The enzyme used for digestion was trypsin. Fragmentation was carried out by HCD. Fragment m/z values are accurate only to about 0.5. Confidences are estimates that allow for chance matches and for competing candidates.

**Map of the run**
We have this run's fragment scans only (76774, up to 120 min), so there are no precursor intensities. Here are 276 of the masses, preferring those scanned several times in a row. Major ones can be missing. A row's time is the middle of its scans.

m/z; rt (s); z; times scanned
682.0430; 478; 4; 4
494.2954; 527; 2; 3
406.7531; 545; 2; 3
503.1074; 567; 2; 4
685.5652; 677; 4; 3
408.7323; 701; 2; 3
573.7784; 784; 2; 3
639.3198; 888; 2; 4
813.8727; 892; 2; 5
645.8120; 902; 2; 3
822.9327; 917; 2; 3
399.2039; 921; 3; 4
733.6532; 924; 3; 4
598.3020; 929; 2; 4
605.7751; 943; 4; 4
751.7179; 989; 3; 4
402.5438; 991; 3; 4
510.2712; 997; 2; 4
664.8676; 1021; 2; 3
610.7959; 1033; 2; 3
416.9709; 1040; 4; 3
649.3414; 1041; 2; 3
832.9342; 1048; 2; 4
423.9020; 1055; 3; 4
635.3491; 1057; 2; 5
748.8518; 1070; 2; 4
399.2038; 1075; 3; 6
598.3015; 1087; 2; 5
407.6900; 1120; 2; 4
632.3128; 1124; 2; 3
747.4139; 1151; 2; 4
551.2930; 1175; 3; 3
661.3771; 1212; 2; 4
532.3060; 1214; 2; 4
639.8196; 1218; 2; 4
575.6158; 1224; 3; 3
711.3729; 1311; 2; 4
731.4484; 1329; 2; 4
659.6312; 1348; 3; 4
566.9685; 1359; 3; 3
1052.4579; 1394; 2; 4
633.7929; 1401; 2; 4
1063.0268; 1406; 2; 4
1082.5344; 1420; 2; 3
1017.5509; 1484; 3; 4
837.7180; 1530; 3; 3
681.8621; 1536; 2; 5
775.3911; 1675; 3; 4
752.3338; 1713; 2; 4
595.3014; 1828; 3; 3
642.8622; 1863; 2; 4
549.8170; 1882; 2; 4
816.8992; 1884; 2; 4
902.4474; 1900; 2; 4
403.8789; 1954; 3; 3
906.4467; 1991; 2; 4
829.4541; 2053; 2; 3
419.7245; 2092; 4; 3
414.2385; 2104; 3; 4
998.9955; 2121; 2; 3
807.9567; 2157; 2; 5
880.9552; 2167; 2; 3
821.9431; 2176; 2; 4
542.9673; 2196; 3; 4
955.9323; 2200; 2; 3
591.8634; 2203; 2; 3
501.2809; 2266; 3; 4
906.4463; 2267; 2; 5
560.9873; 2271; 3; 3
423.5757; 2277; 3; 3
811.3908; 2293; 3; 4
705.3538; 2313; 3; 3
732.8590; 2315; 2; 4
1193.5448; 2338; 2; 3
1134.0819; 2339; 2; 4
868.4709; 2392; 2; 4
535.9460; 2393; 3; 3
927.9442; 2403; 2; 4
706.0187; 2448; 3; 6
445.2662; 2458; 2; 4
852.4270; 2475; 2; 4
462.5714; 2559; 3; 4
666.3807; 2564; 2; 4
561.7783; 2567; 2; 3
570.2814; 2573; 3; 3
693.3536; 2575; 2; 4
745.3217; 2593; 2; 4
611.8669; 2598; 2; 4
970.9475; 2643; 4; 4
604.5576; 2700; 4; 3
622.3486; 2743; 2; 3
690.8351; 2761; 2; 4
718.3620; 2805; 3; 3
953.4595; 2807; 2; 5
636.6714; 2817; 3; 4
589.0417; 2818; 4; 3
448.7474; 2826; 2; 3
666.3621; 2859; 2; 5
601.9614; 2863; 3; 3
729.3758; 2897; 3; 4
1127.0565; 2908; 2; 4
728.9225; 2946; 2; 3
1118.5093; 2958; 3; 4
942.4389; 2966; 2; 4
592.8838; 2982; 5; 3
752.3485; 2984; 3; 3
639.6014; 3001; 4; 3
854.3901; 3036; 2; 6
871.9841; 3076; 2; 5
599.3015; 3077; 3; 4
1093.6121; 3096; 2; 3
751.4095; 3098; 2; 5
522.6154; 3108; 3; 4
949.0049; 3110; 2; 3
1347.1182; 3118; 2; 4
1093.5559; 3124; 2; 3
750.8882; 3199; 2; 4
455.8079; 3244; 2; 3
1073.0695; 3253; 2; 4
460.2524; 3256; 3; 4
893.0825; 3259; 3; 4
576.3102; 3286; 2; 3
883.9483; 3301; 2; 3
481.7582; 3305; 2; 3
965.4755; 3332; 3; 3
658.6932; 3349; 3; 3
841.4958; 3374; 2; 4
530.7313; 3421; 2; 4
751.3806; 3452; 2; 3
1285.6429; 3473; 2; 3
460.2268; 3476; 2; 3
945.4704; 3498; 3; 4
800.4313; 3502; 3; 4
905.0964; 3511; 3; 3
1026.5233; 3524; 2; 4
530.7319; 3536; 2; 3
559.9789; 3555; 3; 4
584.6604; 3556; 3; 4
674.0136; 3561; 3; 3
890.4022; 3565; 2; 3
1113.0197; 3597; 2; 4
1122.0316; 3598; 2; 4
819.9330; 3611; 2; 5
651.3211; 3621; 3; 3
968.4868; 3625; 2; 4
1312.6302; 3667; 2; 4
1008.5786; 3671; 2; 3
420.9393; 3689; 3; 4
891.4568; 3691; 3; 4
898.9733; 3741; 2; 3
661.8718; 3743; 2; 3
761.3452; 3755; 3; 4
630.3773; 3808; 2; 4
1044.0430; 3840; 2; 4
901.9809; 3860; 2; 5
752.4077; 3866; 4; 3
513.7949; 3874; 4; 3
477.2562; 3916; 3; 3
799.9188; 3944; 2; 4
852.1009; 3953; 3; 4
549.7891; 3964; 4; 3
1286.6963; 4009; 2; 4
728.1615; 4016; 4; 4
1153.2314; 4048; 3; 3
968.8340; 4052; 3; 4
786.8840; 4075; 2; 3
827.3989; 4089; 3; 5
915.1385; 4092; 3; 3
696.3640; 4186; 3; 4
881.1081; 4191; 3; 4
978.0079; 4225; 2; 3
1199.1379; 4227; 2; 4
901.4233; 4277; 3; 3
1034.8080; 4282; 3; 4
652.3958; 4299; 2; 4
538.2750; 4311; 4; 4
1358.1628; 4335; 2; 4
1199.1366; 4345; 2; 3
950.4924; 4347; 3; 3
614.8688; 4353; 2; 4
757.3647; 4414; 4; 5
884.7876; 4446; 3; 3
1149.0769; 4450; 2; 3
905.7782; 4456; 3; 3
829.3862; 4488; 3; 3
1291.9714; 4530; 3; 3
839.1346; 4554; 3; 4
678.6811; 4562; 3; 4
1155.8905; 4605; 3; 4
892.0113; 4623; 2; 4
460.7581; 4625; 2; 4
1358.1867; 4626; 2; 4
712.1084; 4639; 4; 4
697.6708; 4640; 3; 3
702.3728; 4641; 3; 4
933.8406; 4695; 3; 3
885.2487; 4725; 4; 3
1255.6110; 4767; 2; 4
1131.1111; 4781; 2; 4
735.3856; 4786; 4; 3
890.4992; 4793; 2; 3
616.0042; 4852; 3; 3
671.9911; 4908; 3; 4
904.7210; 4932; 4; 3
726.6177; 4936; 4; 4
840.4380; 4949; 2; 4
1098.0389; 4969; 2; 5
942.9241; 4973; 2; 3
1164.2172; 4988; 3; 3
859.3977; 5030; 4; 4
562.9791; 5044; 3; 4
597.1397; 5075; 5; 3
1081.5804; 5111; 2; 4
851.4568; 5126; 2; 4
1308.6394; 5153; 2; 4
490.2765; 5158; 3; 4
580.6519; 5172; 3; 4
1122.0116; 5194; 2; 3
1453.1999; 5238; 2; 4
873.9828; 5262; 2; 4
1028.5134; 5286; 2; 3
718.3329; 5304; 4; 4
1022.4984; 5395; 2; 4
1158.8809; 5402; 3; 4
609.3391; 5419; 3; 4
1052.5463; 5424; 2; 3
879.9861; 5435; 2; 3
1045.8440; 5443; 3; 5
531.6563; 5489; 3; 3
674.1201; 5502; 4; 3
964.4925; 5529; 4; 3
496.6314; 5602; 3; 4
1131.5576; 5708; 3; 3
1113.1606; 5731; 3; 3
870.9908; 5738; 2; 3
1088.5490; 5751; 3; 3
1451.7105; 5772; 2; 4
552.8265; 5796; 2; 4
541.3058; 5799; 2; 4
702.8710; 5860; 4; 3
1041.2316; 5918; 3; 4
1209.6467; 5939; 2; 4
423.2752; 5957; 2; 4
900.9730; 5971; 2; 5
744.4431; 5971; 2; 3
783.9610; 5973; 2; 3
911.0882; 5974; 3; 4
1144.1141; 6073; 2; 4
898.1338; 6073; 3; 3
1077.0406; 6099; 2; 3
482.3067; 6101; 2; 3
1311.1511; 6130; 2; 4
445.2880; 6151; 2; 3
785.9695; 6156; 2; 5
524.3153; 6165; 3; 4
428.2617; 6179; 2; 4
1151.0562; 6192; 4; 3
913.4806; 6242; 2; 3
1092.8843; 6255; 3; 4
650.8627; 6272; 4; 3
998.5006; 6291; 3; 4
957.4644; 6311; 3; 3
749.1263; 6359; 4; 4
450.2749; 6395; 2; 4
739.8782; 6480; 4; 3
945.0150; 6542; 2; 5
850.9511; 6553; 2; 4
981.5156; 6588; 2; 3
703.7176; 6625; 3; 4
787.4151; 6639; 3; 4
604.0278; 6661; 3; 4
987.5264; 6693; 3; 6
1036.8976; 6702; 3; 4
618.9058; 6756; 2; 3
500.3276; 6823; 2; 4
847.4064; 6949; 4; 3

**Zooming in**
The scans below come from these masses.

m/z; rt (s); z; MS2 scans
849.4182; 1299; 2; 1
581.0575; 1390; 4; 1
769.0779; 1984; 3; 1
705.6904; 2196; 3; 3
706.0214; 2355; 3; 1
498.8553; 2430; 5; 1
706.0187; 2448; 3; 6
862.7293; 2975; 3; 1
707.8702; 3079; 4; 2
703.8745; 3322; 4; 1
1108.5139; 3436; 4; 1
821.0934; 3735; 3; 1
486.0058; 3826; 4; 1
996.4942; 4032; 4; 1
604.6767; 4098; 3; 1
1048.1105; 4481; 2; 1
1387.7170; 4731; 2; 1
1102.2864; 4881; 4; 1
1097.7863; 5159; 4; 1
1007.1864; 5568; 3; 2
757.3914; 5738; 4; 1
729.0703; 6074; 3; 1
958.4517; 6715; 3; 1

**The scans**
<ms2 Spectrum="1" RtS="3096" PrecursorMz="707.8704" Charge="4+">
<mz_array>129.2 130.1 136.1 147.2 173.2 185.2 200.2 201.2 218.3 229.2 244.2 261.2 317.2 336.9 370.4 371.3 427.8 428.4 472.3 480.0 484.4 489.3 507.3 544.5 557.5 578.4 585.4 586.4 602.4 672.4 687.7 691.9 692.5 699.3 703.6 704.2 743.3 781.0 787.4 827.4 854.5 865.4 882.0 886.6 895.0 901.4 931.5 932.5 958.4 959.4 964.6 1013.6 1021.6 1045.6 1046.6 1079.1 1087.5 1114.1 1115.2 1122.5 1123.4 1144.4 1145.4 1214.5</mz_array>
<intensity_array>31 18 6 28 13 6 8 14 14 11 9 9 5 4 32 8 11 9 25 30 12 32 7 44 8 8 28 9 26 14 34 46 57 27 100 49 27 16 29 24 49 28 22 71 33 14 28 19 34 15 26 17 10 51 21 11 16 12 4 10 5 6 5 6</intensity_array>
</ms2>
Assigned peaks: y(1) (147.2), y(2) (218.3), y(5) (489.3), y(6) (602.4), y(7)^2+ (370.4), y(8) (854.5), y(8)^2+ (427.8), y(9)^2+ (484.4), y(16)^2+ (886.6), y(18)^2+ (964.6), y(19)^2+ (1021.6), y(20)^2+ (1079.1), y(21)^2+ (1122.5), b(4) (472.3), b(5) (585.4), b(6) (672.4), b(6)^2+ (336.9), b(7) (787.4), b(8) (901.4), b(9) (958.4), b(9)^2+ (480.0), b(14)^3+ (507.3), b(16)^2+ (882.0), b(17)^2+ (931.5), b(19)^2+ (1045.6), b(25)^3+ (895.0), y(2)-18 (200.2), y(2)-17 (201.2), a(1) or y(1)-18 (129.2), prec-18^4+ (703.6), b(5) iso1 (586.4), b(9) iso1 (959.4)
Likeliest peptide: RTLTISDNGVGM(+15.99)TRDEVIDHLGTIAK (confidence 99%)

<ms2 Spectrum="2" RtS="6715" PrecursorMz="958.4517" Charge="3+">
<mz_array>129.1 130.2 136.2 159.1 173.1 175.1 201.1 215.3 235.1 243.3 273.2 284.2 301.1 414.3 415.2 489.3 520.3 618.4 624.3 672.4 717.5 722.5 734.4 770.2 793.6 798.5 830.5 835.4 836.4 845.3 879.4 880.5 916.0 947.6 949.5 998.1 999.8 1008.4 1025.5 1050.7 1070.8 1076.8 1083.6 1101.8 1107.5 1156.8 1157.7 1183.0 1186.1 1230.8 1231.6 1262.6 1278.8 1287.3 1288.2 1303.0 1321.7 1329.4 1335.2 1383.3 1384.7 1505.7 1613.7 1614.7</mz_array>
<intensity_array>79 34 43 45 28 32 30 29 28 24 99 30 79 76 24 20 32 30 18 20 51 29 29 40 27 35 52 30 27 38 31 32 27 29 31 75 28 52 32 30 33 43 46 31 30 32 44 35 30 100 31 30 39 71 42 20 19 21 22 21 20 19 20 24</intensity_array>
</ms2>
Assigned peaks: y(1) (175.1), y(3) (489.3), y(4) (618.4), y(5) (717.5), y(6) (845.3), y(7) (1008.4), y(12) (1613.7), y(14)^2+ (949.5), y(15)^2+ (998.1), y(17)^2+ (1083.6), y(18)^2+ (1156.8), y(19)^2+ (1230.8), y(20)^2+ (1287.3), b(2) (301.1), b(3) (414.3), b(7) (879.4), b(11)-18^2+ (672.4), a(2) (273.2), immonium Y (136.2), immonium W (159.1), b(3) iso1 (415.2), y(12) iso1 (1614.7)
Likeliest peptide: NWLFFGNPHFTEDFLYQVEWQR (confidence 99%)

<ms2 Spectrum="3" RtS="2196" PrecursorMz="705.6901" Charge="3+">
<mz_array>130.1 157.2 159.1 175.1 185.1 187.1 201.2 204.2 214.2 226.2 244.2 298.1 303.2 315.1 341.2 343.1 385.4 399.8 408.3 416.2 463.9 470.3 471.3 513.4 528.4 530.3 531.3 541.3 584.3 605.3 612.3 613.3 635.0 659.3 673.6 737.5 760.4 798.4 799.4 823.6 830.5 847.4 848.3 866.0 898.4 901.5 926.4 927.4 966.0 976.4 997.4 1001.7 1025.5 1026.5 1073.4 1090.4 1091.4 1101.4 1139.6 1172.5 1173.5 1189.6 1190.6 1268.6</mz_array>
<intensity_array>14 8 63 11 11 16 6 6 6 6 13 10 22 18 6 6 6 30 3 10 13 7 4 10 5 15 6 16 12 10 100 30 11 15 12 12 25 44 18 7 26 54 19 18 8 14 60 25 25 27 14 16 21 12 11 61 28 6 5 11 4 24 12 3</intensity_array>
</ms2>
Assigned peaks: y(1) (175.1), y(3) (303.2), y(4) (416.2), y(5) (530.3), y(6) (659.3), y(7) (760.4), y(8) (847.4), y(9) (976.4), y(10) (1090.4), y(11) (1189.6), y(15)^2+ (823.6), b(3) (341.2), b(4) (470.3), b(5) (541.3), b(6) (612.3), b(7) (798.4), b(7)^2+ (399.8), b(8) (926.4), b(8)^2+ (463.9), b(9) (1025.5), b(9)^2+ (513.4), b(10) (1139.6), b(11) (1268.6), b(11)^2+ (635.0), y(1)-18 (157.2), y(11)-17 (1172.5), a(6) (584.3), immonium W (159.1), y(5) iso1 (531.3), b(6) iso1 (613.3), b(7) iso1 (799.4), y(8) iso1 (848.3), b(8) iso1 (927.4), b(9) iso1 (1026.5), y(10) iso1 (1091.4), y(11)-17 iso1 (1173.5), y(11) iso1 (1190.6)
Likeliest peptide: RIAEAAWQVNESTENIGAR (confidence 99%)

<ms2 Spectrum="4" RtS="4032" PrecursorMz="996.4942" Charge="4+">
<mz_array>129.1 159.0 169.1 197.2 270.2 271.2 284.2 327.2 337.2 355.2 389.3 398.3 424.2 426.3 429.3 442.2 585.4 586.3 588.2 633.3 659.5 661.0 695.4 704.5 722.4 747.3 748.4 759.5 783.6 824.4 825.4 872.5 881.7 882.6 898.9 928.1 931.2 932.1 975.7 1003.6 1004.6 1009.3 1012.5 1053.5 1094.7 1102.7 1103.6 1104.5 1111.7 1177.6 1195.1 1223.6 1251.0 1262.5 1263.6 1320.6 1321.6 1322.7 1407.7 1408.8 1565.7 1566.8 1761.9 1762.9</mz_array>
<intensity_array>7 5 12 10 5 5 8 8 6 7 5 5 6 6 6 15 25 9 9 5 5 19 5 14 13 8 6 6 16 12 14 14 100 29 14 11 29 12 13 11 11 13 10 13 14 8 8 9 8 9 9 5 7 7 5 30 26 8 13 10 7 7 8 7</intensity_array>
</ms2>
Assigned peaks: y(3) (389.3), y(5) (585.4), y(6) (722.4), y(11) (1223.6), y(12) (1320.6), y(12)^2+ (661.0), y(13) (1407.7), y(15) (1565.7), y(15)^2+ (783.6), y(17) (1761.9), y(17)^2+ (881.7), y(18)^2+ (931.2), y(20)^2+ (1009.3), b(4) (429.3), b(6) (633.3), b(7) (747.3), b(10) (1104.5), b(12) (1262.5), b(16)^2+ (825.4), b(17)^2+ (898.9), b(20)^2+ (1012.5), b(22)^2+ (1111.7), y(1)-18 (129.1), b(20)-18^2+ (1003.6), b(22)-18^2+ (1102.7), y(5) iso1 (586.3), b(12) iso1 (1263.6), y(12) iso1 (1321.6), y(13) iso1 (1408.8), y(15) iso1 (1566.8), y(17) iso1 (1762.9)
Likeliest peptide: NRGTGFNQNN(+0.98)GTGSENFGLGVVPVSASPSSVEVHPVLEK (confidence 65%); alternatively NRGTGFN(+0.98)QNNGTGSENFGLGVVPVSASPSSVEVHPVLEK (confidence 15%); alternatively NRGTGFNQN(+0.98)NGTGSENFGLGVVPVSASPSSVEVHPVLEK (confidence 10%)
Too few site-determining ions to place the modification firmly.

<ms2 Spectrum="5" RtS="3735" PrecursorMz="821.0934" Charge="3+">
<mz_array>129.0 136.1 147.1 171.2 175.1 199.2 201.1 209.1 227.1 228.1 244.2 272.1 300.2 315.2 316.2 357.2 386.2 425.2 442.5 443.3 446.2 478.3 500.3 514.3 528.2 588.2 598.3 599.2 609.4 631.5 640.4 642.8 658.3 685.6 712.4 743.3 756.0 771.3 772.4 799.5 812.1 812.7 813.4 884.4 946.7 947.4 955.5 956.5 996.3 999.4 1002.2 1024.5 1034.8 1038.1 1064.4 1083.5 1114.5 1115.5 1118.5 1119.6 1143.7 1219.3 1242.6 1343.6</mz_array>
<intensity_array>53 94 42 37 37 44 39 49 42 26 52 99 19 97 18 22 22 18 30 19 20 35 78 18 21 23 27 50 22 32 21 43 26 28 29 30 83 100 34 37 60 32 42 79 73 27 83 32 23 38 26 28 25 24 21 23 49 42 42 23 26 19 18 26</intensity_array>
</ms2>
Assigned peaks: y(1) (147.1), y(3) (315.2), y(4) (443.3), y(5) (500.3), y(6) (599.2), y(6)^2+ (300.2), y(7) (712.4), y(8) (813.4), y(10) (999.4), y(11) (1114.5), y(12) (1242.6), y(13) (1343.6), b(2) (272.1), b(6) (658.3), b(7) (771.3), b(7)^2+ (386.2), b(8) (884.4), b(9) (955.5), b(9)^2+ (478.3), b(10) (1118.5), y(1)-18 (129.0), y(4)-18 (425.2), b(6)-18 (640.4), a(2) (244.2), a(4) (446.2), a(7) (743.3), immonium Y (136.1), b(7) iso1 (772.4), b(9) iso1 (956.5), y(11) iso1 (1115.5), b(10) iso1 (1119.6)
Likeliest peptide: DRTTPSIIAYTQDGETLVGQPAK (confidence 99%)

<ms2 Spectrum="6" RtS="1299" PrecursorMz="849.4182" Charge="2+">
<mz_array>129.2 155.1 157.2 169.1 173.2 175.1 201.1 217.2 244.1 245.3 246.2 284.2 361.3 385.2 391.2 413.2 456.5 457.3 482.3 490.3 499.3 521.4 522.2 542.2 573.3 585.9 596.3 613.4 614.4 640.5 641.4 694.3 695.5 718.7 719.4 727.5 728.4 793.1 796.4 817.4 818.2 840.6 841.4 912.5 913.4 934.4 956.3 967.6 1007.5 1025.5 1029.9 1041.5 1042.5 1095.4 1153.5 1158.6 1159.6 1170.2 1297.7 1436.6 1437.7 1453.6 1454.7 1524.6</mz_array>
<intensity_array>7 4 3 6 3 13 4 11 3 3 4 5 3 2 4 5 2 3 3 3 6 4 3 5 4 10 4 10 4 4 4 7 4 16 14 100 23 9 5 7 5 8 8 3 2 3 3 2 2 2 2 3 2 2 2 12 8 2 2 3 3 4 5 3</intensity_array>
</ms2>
Assigned peaks: y(1) (175.1), y(2) (246.2), y(4) (499.3), y(5) (613.4), y(8) (912.5), y(9) (1041.5), y(9)^2+ (521.4), y(10)^2+ (585.9), y(13) (1453.6), y(13)^2+ (727.5), y(14)^2+ (793.1), b(2) (245.3), b(9) (956.3), y(1)-18 (157.2), y(3)-17 (385.2), y(4)-17 (482.3), y(5)-17 (596.3), y(7)-17 (796.4), y(10)-17 (1153.5), y(13)-17 (1436.6), a(2) (217.2), prec-18^2+ (840.6), y(5) iso1 (614.4), y(8) iso1 (913.4), y(9) iso1 (1042.5), y(13)-17 iso1 (1437.7)
Likeliest peptide: LMPGEEEVAENPRAR (confidence 99%)

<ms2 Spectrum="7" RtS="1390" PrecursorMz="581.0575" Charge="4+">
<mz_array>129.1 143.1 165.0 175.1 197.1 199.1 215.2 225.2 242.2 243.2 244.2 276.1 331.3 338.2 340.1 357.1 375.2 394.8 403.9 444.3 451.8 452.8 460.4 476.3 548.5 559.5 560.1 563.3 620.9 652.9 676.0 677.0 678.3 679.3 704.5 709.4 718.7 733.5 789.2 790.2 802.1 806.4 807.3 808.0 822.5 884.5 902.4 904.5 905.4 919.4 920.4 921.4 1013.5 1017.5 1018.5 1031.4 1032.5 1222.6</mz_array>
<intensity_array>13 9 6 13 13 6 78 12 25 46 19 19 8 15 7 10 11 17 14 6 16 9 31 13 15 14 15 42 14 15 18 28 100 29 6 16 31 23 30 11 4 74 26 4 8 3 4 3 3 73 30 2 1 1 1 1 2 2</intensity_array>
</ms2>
Assigned peaks: y(1) (175.1), y(2) (331.3), y(3) (444.3), y(11)^2+ (652.9), y(12)^2+ (709.4), y(14)^2+ (822.5), b(2) (242.2), b(6) (678.3), b(8) (904.5), b(9) (1017.5), b(10)^2+ (560.1), y(8)-18 (1013.5), b(2)-17 (225.2), b(4)-17 (476.3), b(6) iso1 (679.3)
Likeliest peptide: KIHNANPELTDGQIQAM(+15.99)LRR (confidence 99%)

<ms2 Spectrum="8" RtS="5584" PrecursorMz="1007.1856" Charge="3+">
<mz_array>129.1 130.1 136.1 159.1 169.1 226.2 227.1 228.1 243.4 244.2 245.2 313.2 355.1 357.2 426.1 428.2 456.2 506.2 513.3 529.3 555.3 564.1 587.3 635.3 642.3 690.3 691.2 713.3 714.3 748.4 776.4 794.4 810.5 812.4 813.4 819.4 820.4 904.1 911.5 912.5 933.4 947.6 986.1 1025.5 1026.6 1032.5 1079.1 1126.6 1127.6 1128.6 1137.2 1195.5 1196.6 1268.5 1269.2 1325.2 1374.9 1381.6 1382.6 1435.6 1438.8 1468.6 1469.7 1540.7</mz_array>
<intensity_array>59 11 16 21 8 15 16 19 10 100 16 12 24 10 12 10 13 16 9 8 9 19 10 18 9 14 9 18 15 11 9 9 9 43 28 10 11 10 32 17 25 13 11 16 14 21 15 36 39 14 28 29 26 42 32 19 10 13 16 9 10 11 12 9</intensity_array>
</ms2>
Assigned peaks: y(2) (244.2), y(4) (506.2), y(5) (635.3), y(6) (748.4), y(7) (819.4), y(8) (933.4), y(9) (1032.5), y(10) (1195.5), y(12) (1468.6), y(17)^2+ (947.6), b(3) (357.2), b(5) (529.3), b(6) (642.3), b(7) (713.3), b(8) (812.4), b(9) (911.5), b(9)^2+ (456.2), b(10) (1025.5), b(10)^2+ (513.3), b(11) (1126.6), b(16)^2+ (776.4), b(17)^2+ (820.4), y(2)-18 (226.2), y(2)-17 (227.1), b(8)-18 (794.4), b(18)-18^2+ (904.1), b(22)-18^2+ (1127.6), y(11) or y(26)^2+ (1381.6), immonium Y (136.1), immonium W (159.1), b(8) iso1 (813.4), b(9) iso1 (912.5), y(10) iso1 (1196.6), y(12) iso1 (1469.7)
Likeliest peptide: KEVGDLAVVNTPAGEASWYVNAIEYVKP (confidence 99%)

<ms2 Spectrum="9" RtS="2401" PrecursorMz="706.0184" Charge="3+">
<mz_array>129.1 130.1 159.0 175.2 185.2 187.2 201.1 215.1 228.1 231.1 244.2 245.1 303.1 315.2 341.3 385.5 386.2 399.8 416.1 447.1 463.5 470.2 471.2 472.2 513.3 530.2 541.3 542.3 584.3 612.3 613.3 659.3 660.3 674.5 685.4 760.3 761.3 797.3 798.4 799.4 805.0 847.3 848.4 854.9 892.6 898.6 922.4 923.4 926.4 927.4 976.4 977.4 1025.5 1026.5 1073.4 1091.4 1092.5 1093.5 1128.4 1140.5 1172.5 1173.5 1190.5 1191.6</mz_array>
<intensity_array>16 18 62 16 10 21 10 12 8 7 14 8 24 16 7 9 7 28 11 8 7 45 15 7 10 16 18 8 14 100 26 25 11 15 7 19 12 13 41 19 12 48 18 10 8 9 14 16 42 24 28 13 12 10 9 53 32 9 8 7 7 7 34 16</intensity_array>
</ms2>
Against scan 3, the neutral mass is about 0.98 Da heavier. The peaks in common include scan 3's y(1), y(3), y(4), y(5), y(6), y(7), y(8) and y(9).
Assigned peaks: y(1) (175.2), y(3) (303.1), y(4) (416.1), y(5) (530.2), y(6) (659.3), y(7) (760.3), y(8) (847.3), y(9) (976.4), y(10) (1091.4), y(11) (1190.5), b(3) (341.3), b(4) (470.2), b(5) (541.3), b(6) (612.3), b(7) (798.4), b(7)^2+ (399.8), b(8) (926.4), b(9) (1025.5), b(9)^2+ (513.3), b(10) (1140.5), y(2)-18 (228.1), y(10)-18 (1073.4), y(11)-18 (1172.5), y(11)-17 (1173.5), b(16)-18^2+ (898.6), a(1) (129.1), a(6) (584.3), immonium W (159.0), b(4) iso1 (471.2), b(5) iso1 (542.3), b(6) iso1 (613.3), y(6) iso1 (660.3), y(7) iso1 (761.3), b(7) iso1 (799.4), y(8) iso1 (848.4), b(8) iso1 (927.4), y(9) iso1 (977.4), b(9) iso1 (1026.5), y(10) iso1 (1092.5), y(11) iso1 (1191.6)
Likeliest peptide: RIAEAAWQVN(+0.98)ESTENIGAR (confidence 98%)

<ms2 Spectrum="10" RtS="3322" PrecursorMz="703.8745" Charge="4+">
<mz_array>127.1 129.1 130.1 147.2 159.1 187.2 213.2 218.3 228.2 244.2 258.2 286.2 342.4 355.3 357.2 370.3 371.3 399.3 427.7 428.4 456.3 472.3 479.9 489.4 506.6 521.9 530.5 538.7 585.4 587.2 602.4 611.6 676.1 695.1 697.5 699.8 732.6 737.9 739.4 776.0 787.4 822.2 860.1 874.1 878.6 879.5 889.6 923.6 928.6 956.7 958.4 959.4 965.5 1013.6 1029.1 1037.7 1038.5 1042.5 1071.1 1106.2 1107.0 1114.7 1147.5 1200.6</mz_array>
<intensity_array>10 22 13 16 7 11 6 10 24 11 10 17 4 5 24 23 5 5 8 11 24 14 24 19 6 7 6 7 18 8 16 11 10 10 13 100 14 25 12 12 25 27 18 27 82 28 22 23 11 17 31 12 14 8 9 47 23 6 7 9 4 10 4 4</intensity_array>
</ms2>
Against scan 1, this peptide measures about 15.98 Da lighter. Recurring here: scan 1's b(9), b(9)^2+, y(1), y(2), y(5), y(6), y(7)^2+ and y(8)^2+. Moved by the same mass, divided by the ion's charge: that scan's b(16)^2+ to 874.1, b(17)^2+ to 923.6, b(19)^2+ to 1037.7, b(25)^3+ to 889.6, y(16)^2+ to 878.6.
Assigned peaks: y(1) (147.2), y(2) (218.3), y(5) (489.4), y(6) (602.4), y(7) (739.4), y(7)^2+ (370.3), y(8)^2+ (427.7), y(16)^2+ (878.6), y(18)^2+ (956.7), y(19)^2+ (1013.6), y(19)^3+ (676.1), y(20)^2+ (1071.1), b(2) (258.2), b(3) (371.3), b(4) (472.3), b(5) (585.4), b(7) (787.4), b(9) (958.4), b(9)^2+ (479.9), b(16)^2+ (874.1), b(17)^2+ (923.6), b(19)^2+ (1037.7), b(25)^3+ (889.6), a(1) or y(1)-18 (129.1), y(21)^2+ or b(11) (1114.7), b(9) iso1 (959.4)
Likeliest peptide: RTLTISDNGVGMTRDEVIDHLGTIAK (confidence 99%)

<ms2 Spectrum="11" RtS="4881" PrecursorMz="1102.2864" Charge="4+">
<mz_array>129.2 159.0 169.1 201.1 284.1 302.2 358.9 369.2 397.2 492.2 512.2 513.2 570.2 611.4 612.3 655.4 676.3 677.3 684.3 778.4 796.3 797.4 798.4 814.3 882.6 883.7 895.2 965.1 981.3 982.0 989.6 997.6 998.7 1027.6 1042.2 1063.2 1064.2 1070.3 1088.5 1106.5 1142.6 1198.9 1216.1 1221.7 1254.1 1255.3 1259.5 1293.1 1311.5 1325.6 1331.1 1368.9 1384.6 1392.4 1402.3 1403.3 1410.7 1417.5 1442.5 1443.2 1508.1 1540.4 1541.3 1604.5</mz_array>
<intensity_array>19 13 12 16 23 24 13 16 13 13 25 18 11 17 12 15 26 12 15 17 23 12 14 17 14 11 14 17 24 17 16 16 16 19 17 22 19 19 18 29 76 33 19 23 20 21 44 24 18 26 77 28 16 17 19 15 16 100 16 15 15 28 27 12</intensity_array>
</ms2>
Assigned peaks: y(6) (778.4), y(15)^2+ (982.0), y(18)^2+ (1142.6), y(19)^2+ (1198.9), y(22)^2+ (1392.4), y(23)^2+ (1442.5), y(25)^3+ (1027.6), y(26)^3+ (1070.3), y(32)^3+ (1259.5), y(34)^3+ (1331.1), b(2) (201.1), b(3) (302.2), b(8) (814.3), b(13) (1325.6), y(11)-18 (1410.7), b(3)-18 (284.1), b(4)-18 (397.2), b(5)-18 (512.2), b(6)-18 (611.4), b(8)-18 (796.3)
Likeliest peptide: EATIDVNALAAKQPVTEQEIASYYEQNKNNFM(+15.99)TPEQ(+0.98)FR picked at isotope +1 (confidence 35%); alternatively EATIDVNALAAKQPVTEQEIASYYEQNKNNFM(+15.99)TPEQFR picked at isotope +2 (confidence 30%); alternatively EATIDVNALAAKQPVTEQEIASYYEQNKNN(+0.98)FM(+15.99)TPEQFR picked at isotope +1 (confidence 5%); alternatively EATIDVNALAAKQPVTEQEIASYYEQN(+0.98)KNNFM(+15.99)TPEQFR picked at isotope +1 (confidence 5%)
The 1 Da shift has two readings: isotope or deamidation.

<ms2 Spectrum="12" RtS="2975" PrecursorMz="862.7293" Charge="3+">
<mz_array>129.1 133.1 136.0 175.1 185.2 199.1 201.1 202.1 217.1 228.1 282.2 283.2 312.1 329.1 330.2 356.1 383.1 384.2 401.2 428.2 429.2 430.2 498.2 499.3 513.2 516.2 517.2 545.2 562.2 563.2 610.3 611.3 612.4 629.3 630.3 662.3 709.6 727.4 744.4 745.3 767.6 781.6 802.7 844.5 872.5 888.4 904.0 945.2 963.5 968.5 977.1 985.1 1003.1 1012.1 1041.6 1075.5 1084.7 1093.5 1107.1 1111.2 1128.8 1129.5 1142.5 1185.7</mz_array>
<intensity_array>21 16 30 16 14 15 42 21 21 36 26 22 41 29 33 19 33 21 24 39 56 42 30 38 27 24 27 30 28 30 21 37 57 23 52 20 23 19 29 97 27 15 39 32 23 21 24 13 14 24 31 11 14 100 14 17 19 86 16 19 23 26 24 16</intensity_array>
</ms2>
Assigned peaks: y(13)^2+ (802.7), y(15)^2+ (904.0), y(16)^2+ (968.5), y(17)^2+ (1012.1), y(18)^2+ (1093.5), y(19)^2+ (1129.5), y(20)^2+ (1185.7), b(2) (217.1), b(3) (330.2), b(4) (401.2), b(12)^2+ (662.3), y(1)-18 (129.1), y(17)-18^2+ (1003.1), b(2)-18 (199.1), b(4)-18 or y(3)-17 (383.1), immonium Y (136.0)
Likeliest peptide: ESLAYSESDWGPSLDDYDRRPK (confidence 90%)

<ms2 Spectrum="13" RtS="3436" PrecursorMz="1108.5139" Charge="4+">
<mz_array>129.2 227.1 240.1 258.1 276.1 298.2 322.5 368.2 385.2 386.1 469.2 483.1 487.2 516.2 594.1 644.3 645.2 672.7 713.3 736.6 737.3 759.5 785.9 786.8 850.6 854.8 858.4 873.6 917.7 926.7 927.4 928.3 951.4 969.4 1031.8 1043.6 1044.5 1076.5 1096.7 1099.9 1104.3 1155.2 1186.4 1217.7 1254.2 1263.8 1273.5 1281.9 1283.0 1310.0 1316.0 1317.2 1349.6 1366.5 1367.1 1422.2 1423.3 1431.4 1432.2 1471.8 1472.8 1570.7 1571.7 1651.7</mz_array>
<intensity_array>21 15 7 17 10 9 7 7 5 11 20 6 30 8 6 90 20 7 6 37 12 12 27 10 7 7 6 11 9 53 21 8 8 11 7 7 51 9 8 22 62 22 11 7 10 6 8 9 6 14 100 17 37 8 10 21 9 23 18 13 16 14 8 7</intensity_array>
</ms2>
Assigned peaks: y(2) (276.1), y(5) (644.3), y(5)^2+ (322.5), y(6) (759.5), y(7) (858.4), y(10) (1186.4), y(10)^2+ (594.1), y(11) (1273.5), y(12)^2+ (672.7), y(14) (1570.7), y(14)^2+ (785.9), y(15)^2+ (850.6), y(22)^2+ (1254.2), y(24)^3+ (917.7), y(30)^3+ (1155.2), y(35)^3+ (1316.0), y(36)^3+ (1349.6), b(2) (258.1), b(3) (386.1), b(4) (487.2), b(6) (713.3), b(9) (969.4), b(18)^2+ (1031.8), b(22)^2+ (1281.9), b(22)^3+ (854.8), b(25)^2+ (1431.4), y(1)-18 (129.2), b(2)-18 (240.1), b(3)-18 (368.2), b(4)-18 (469.2), b(9)-18 (951.4), b(25)-18^2+ (1422.2), prec-18^4+ (1104.3), y(5) iso1 (645.2), y(14) iso1 (1571.7)
Likeliest peptide: EQKTPEGQAPEEIIMDQHEEIEAVEPEASAEQVDPRDEK (confidence 99%)

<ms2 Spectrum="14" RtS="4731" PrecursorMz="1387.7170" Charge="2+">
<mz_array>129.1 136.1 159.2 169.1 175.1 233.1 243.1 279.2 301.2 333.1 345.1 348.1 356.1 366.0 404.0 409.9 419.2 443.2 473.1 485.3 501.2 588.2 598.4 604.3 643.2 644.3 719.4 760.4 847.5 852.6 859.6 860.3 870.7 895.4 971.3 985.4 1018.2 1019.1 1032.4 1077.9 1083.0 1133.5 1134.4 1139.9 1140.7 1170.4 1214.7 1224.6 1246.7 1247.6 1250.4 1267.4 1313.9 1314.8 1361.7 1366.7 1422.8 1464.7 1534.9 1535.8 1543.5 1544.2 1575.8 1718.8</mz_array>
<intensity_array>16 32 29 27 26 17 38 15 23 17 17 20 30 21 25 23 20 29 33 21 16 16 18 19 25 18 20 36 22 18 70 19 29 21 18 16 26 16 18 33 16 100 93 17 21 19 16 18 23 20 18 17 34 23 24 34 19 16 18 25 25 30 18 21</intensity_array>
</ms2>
Assigned peaks: y(3) (301.2), y(5) (473.1), y(6) (588.2), y(8) (760.4), y(11) (1133.5), y(12) (1246.7), b(2) (243.1), b(3) (356.1), b(4) (485.3), b(5) (598.4), b(9) (971.3), y(1)-18 (129.1), immonium Y (136.1), y(12) iso1 (1247.6)
Likeliest peptide: AK(+43.01)IELSSAQQTDVNLPYITADATGPK (confidence 40%)

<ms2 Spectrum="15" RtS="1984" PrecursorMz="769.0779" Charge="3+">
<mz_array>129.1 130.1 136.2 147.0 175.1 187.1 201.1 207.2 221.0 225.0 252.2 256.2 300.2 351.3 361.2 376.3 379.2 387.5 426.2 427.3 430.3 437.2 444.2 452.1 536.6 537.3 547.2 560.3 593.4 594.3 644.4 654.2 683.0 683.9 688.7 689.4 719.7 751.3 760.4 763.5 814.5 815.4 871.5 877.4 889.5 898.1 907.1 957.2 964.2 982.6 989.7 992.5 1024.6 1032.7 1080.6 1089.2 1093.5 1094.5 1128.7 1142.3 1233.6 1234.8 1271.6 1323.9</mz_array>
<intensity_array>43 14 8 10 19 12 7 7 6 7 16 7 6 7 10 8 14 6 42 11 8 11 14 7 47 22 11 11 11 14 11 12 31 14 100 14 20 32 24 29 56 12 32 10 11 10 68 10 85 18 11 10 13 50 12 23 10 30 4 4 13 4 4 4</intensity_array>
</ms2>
Compared with scan 7, the neutral mass is about 15.99 Da lighter. Recurring here: that scan's b(10)^2+, y(1) and y(3). Moved by the same mass, divided by the ion's charge: scan 7's y(14)^2+ to 814.5.
Assigned peaks: y(1) (175.1), y(3) (444.2), y(10)^2+ (594.3), y(11)^3+ (430.3), y(14)^2+ (814.5), y(15)^2+ (871.5), y(16)^2+ (907.1), y(17)^2+ (964.2), y(18)^2+ (1032.7), y(18)^3+ (688.7), y(19)^2+ (1089.2), b(3) (379.2), b(10)^2+ (560.3), b(11) (1233.6), y(3)-18 (426.2), y(11)-17 (1271.6), y(16)-18^2+ (898.1), b(2)-17 (225.0), b(3)-18 (361.2), b(5)-17 (547.2), a(3) (351.3), y(3)-18 iso1 (427.3), b(11) iso1 (1234.8)
Likeliest peptide: KIHNANPELTDGQIQAMLRR (confidence 99%)

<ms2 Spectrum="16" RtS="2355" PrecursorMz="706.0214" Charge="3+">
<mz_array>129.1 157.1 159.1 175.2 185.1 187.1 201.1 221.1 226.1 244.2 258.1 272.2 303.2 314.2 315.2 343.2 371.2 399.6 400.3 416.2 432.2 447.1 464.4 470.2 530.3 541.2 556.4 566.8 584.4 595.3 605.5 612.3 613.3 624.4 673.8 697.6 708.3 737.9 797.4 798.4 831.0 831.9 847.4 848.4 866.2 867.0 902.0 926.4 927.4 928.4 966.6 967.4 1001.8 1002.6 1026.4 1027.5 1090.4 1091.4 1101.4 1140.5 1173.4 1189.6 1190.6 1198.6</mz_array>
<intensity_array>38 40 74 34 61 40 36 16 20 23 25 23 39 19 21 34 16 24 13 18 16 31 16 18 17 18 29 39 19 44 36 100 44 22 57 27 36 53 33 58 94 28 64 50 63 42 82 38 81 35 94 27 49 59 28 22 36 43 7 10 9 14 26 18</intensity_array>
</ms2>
The same precursor as scan 9. A modification may sit on another residue here, which would move the fragments between the two sites. Shared peaks include that scan's b(7), b(7)^2+, b(10), y(1), y(3), y(4), y(5) and y(8).
Assigned peaks: y(1) (175.2), y(3) (303.2), y(4) (416.2), y(5) (530.3), y(8) (847.4), y(10) (1090.4), y(11) (1189.6), y(11)^2+ (595.3), b(4) (470.2), b(5) (541.2), b(6) (612.3), b(7) (798.4), b(7)^2+ (399.6), b(8) (927.4), b(8)^2+ (464.4), b(9) (1026.4), b(10) (1140.5), y(1)-18 (157.1), a(1) (129.1), immonium W (159.1), b(6) iso1 (613.3), b(8) iso1 (928.4), b(9) iso1 (1027.5)
Likeliest peptide: RIAEAAWQ(+0.98)VNESTENIGAR (confidence 75%); alternatively RIAEAAWQVN(+0.98)ESTENIGAR (confidence 20%)
Too few site-determining ions to place the modification firmly.

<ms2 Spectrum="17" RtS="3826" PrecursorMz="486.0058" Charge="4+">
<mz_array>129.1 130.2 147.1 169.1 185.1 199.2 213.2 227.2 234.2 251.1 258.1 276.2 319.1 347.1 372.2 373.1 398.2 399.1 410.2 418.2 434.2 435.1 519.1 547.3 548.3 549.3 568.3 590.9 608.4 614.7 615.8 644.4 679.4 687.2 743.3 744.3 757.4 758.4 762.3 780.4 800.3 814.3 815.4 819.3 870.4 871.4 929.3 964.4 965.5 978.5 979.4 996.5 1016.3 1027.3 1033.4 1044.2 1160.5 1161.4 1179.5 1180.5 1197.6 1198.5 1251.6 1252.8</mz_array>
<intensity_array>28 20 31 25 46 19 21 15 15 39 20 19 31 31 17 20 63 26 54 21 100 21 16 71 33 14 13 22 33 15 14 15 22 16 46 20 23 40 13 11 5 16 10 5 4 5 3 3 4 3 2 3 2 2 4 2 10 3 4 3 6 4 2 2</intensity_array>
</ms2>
Assigned peaks: y(1) (147.1), y(5) (547.3), y(7) (743.3), y(7)^2+ (372.2), y(8) (871.4), y(11) (1197.6), y(15)^2+ (814.3), b(5)^2+ (258.1), b(14)^2+ (762.3), y(1)-18 (129.1), y(5) iso1 (548.3)
Likeliest peptide: (+42.01)-SANAETQTPQQPVKKSGK (confidence 99%)

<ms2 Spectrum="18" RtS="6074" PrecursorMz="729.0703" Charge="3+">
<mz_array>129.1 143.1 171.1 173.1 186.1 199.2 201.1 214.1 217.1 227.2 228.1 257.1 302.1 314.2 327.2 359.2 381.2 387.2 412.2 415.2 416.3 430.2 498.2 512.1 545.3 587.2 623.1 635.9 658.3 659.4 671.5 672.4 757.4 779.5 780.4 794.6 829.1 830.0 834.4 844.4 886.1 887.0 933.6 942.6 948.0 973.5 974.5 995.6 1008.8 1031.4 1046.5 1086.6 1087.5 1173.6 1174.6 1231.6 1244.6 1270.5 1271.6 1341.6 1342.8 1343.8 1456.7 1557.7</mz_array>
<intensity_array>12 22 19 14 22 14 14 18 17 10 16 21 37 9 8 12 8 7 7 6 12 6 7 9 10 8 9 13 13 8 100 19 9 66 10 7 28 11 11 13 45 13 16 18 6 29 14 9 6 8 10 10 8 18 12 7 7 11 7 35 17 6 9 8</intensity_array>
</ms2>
Assigned peaks: y(3) (416.3), y(4) (545.3), y(5) (658.3), y(6) (757.4), y(7) (844.4), y(8) (973.5), y(9) (1086.6), y(10) (1173.6), y(10)^2+ (587.2), y(11) (1244.6), y(11)^2+ (623.1), y(13) (1456.7), y(14) (1557.7), y(14)^2+ (779.5), y(15)^2+ (829.1), y(16)^2+ (886.1), y(17)^2+ (942.6), b(2) (171.1), b(3) (302.1), b(4) (415.2), y(17)-18^2+ (933.6), b(5)-17 (512.1), a(2) (143.1), a(4) (387.2), y(12)^2+ or b(13)^2+ (671.5), b(13) or y(12) (1341.6), y(8) iso1 (974.5), y(9) iso1 (1087.5), y(10) iso1 (1174.6)
Likeliest peptide: GLMLNVTDPASIESVLEKIR (confidence 99%)

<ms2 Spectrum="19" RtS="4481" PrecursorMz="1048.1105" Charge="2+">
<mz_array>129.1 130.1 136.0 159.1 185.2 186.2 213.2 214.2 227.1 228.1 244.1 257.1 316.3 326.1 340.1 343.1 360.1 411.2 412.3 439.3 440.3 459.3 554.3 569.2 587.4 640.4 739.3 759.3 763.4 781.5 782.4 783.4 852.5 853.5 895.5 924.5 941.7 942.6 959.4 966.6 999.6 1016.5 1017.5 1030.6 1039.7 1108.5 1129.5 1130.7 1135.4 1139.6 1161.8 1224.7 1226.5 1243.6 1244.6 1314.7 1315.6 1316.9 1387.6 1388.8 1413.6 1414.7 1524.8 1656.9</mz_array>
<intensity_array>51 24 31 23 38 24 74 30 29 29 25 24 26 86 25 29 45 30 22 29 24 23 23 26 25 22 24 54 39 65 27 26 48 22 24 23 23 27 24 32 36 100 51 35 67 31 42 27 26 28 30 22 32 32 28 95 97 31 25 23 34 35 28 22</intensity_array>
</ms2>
Assigned peaks: y(3) (360.1), y(4) (459.3), y(5) (587.4), y(7) (759.3), y(9) (959.4), y(10) (1016.5), y(11) (1129.5), y(12) (1243.6), y(13) (1314.7), y(14) (1413.6), y(16) (1656.9), b(2) (213.2), b(3) (326.1), b(4) (439.3), b(5) (554.3), b(7) (781.5), b(8) (852.5), b(9) (966.6), y(1)-18 (129.1), y(2)-18 (228.1), y(3)-17 (343.1), y(5)-18 (569.2), y(15)-17 (1524.8), b(7)-18 (763.4), a(2) (185.2), b(7) iso1 (782.4), b(8) iso1 (853.5), y(10) iso1 (1017.5), y(11) iso1 (1130.7), y(12) iso1 (1244.6), y(13) iso1 (1315.6), y(14) iso1 (1414.7)
Likeliest peptide: VILLDKVANLGSLGDQVNVK (confidence 99%)

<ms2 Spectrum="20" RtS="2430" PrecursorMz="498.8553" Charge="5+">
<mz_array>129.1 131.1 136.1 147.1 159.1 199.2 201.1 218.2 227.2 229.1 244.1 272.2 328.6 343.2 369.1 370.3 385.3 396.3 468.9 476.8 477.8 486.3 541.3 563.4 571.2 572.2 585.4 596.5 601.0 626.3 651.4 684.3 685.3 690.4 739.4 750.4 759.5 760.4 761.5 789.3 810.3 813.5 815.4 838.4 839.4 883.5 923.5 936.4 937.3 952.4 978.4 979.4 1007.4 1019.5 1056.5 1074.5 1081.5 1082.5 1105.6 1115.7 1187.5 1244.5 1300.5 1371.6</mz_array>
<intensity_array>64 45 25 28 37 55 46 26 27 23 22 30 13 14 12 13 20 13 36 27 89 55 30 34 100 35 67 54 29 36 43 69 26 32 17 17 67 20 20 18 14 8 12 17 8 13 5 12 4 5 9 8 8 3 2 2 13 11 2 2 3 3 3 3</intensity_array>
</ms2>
Assigned peaks: y(1) (147.1), y(2) (218.2), y(9) (978.4), y(10) (1115.7), y(11) (1244.5), y(12)^2+ (651.4), y(13)^3+ (477.8), y(14)^2+ (759.5), y(16)^2+ (838.4), y(20)^2+ (1074.5), b(2) (343.2), b(4) (571.2), b(5) (684.3), b(6) (815.4), y(1)-18 (129.1), y(14)-18^2+ (750.4), immonium Y (136.1), immonium W (159.1), b(4) iso1 (572.2), b(5) iso1 (685.3)
Likeliest peptide: WRVEIMSASEGEHGGYKEIIAK (confidence 99%)

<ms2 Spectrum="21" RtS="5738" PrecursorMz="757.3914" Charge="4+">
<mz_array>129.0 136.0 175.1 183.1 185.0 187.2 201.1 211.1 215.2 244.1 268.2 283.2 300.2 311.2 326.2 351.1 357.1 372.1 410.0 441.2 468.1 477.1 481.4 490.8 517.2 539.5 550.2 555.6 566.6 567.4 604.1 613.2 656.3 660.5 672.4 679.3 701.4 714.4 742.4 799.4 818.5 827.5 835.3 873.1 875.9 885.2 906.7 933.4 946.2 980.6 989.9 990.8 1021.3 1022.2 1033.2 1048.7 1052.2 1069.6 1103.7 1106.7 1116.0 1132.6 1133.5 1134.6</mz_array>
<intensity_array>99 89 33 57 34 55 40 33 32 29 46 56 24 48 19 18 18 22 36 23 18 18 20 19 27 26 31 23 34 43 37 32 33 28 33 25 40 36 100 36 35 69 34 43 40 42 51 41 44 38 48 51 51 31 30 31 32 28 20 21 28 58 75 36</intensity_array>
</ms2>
Assigned peaks: y(1) (175.1), y(5) (701.4), y(5)^2+ (351.1), y(13)^2+ (742.4), y(15)^2+ (827.5), y(16)^2+ (885.2), y(18)^2+ (989.9), y(18)^3+ (660.5), b(2) (311.2), b(8)^2+ (481.4), b(9) (1048.7), b(19)^2+ (1021.3), a(2) (283.2), immonium Y (136.0)
Likeliest peptide: YFVLMGHLSPLDGIGPDDIGLDRLEQR (confidence 98%)

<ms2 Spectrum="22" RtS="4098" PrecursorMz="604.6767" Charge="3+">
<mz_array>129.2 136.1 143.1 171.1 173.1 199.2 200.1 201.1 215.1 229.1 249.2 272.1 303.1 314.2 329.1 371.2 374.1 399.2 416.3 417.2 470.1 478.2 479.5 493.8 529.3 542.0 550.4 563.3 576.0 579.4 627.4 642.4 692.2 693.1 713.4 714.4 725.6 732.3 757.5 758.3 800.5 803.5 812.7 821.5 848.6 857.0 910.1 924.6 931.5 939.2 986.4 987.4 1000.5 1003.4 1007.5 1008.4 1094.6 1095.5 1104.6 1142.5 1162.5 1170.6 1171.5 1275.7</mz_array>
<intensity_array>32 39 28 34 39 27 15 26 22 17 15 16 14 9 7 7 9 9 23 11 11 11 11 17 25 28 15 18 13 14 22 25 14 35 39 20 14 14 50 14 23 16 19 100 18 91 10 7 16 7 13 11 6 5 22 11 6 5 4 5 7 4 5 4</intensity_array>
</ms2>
Assigned peaks: -
Likeliest peptide: unassigned

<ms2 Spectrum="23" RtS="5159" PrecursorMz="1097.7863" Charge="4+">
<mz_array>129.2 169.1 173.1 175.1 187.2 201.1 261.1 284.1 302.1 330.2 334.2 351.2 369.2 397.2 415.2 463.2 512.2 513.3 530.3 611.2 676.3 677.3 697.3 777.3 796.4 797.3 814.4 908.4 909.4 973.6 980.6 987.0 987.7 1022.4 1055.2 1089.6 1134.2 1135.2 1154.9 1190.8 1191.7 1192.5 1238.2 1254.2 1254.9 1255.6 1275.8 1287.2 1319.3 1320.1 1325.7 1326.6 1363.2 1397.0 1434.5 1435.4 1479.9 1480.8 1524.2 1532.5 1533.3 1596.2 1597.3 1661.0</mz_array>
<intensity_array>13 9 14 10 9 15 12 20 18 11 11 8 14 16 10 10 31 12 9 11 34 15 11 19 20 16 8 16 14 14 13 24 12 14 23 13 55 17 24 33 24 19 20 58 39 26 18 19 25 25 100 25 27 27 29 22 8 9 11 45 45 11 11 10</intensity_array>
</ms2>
Assigned peaks: y(1) (175.1), y(5) (676.3), y(6) (777.3), y(7) (908.4), y(15)^2+ (973.6), y(18)^2+ (1134.2), y(19)^2+ (1190.8), y(20)^2+ (1254.9), y(21)^2+ (1319.3), y(23)^2+ (1434.5), y(25)^2+ (1532.5), y(26)^2+ (1596.2), y(32)^3+ (1254.2), y(33)^3+ (1287.2), y(35)^3+ (1363.2), y(36)^3+ (1397.0), b(2) (201.1), b(3) (302.1), b(4) (415.2), b(5) (530.3), b(8) (814.4), b(13) (1325.7), b(3)-18 (284.1), b(4)-18 (397.2), b(5)-18 (512.2), b(6)-18 (611.2), b(8)-18 (796.4), b(10)-18 (980.6), a(2) (173.1), y(16)^2+ or y(8) (1055.2), b(5)-18 iso1 (513.3), y(5) iso1 (677.3), b(13) iso1 (1326.6)
Likeliest peptide: EATIDVNALAAKQPVTEQEIASYYEQNKNNFMTPEQFR (confidence 99%)

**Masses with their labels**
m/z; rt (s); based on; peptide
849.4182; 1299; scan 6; LMPGEEEVAENPRAR
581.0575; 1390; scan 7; KIHNANPELTDGQIQAM(+15.99)LRR
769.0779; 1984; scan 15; KIHNANPELTDGQIQAMLRR
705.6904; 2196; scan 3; RIAEAAWQVNESTENIGAR
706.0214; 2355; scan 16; RIAEAAWQ(+0.98)VNESTENIGAR (site uncertain)
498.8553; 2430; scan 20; WRVEIMSASEGEHGGYKEIIAK
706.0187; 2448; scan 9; RIAEAAWQVN(+0.98)ESTENIGAR
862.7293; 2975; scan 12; ESLAYSESDWGPSLDDYDRRPK
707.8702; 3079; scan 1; RTLTISDNGVGM(+15.99)TRDEVIDHLGTIAK
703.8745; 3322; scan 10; RTLTISDNGVGMTRDEVIDHLGTIAK
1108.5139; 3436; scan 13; EQKTPEGQAPEEIIMDQHEEIEAVEPEASAEQVDPRDEK
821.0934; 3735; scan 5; DRTTPSIIAYTQDGETLVGQPAK
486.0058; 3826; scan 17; (+42.01)-SANAETQTPQQPVKKSGK
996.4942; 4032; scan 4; NRGTGFNQNN(+0.98)GTGSENFGLGVVPVSASPSSVEVHPVLEK (site uncertain)
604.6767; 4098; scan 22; no label
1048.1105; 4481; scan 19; VILLDKVANLGSLGDQVNVK
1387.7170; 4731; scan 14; AK(+43.01)IELSSAQQTDVNLPYITADATGPK (only a guess)
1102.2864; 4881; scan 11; EATIDVNALAAKQPVTEQEIASYYEQNKNNFM(+15.99)TPEQ(+0.98)FR picked at isotope +1 (only a guess)
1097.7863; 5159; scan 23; EATIDVNALAAKQPVTEQEIASYYEQNKNNFMTPEQFR
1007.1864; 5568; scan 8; KEVGDLAVVNTPAGEASWYVNAIEYVKP
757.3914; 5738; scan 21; YFVLMGHLSPLDGIGPDDIGLDRLEQR
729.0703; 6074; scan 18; GLMLNVTDPASIESVLEKIR
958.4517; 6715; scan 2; NWLFFGNPHFTEDFLYQVEWQR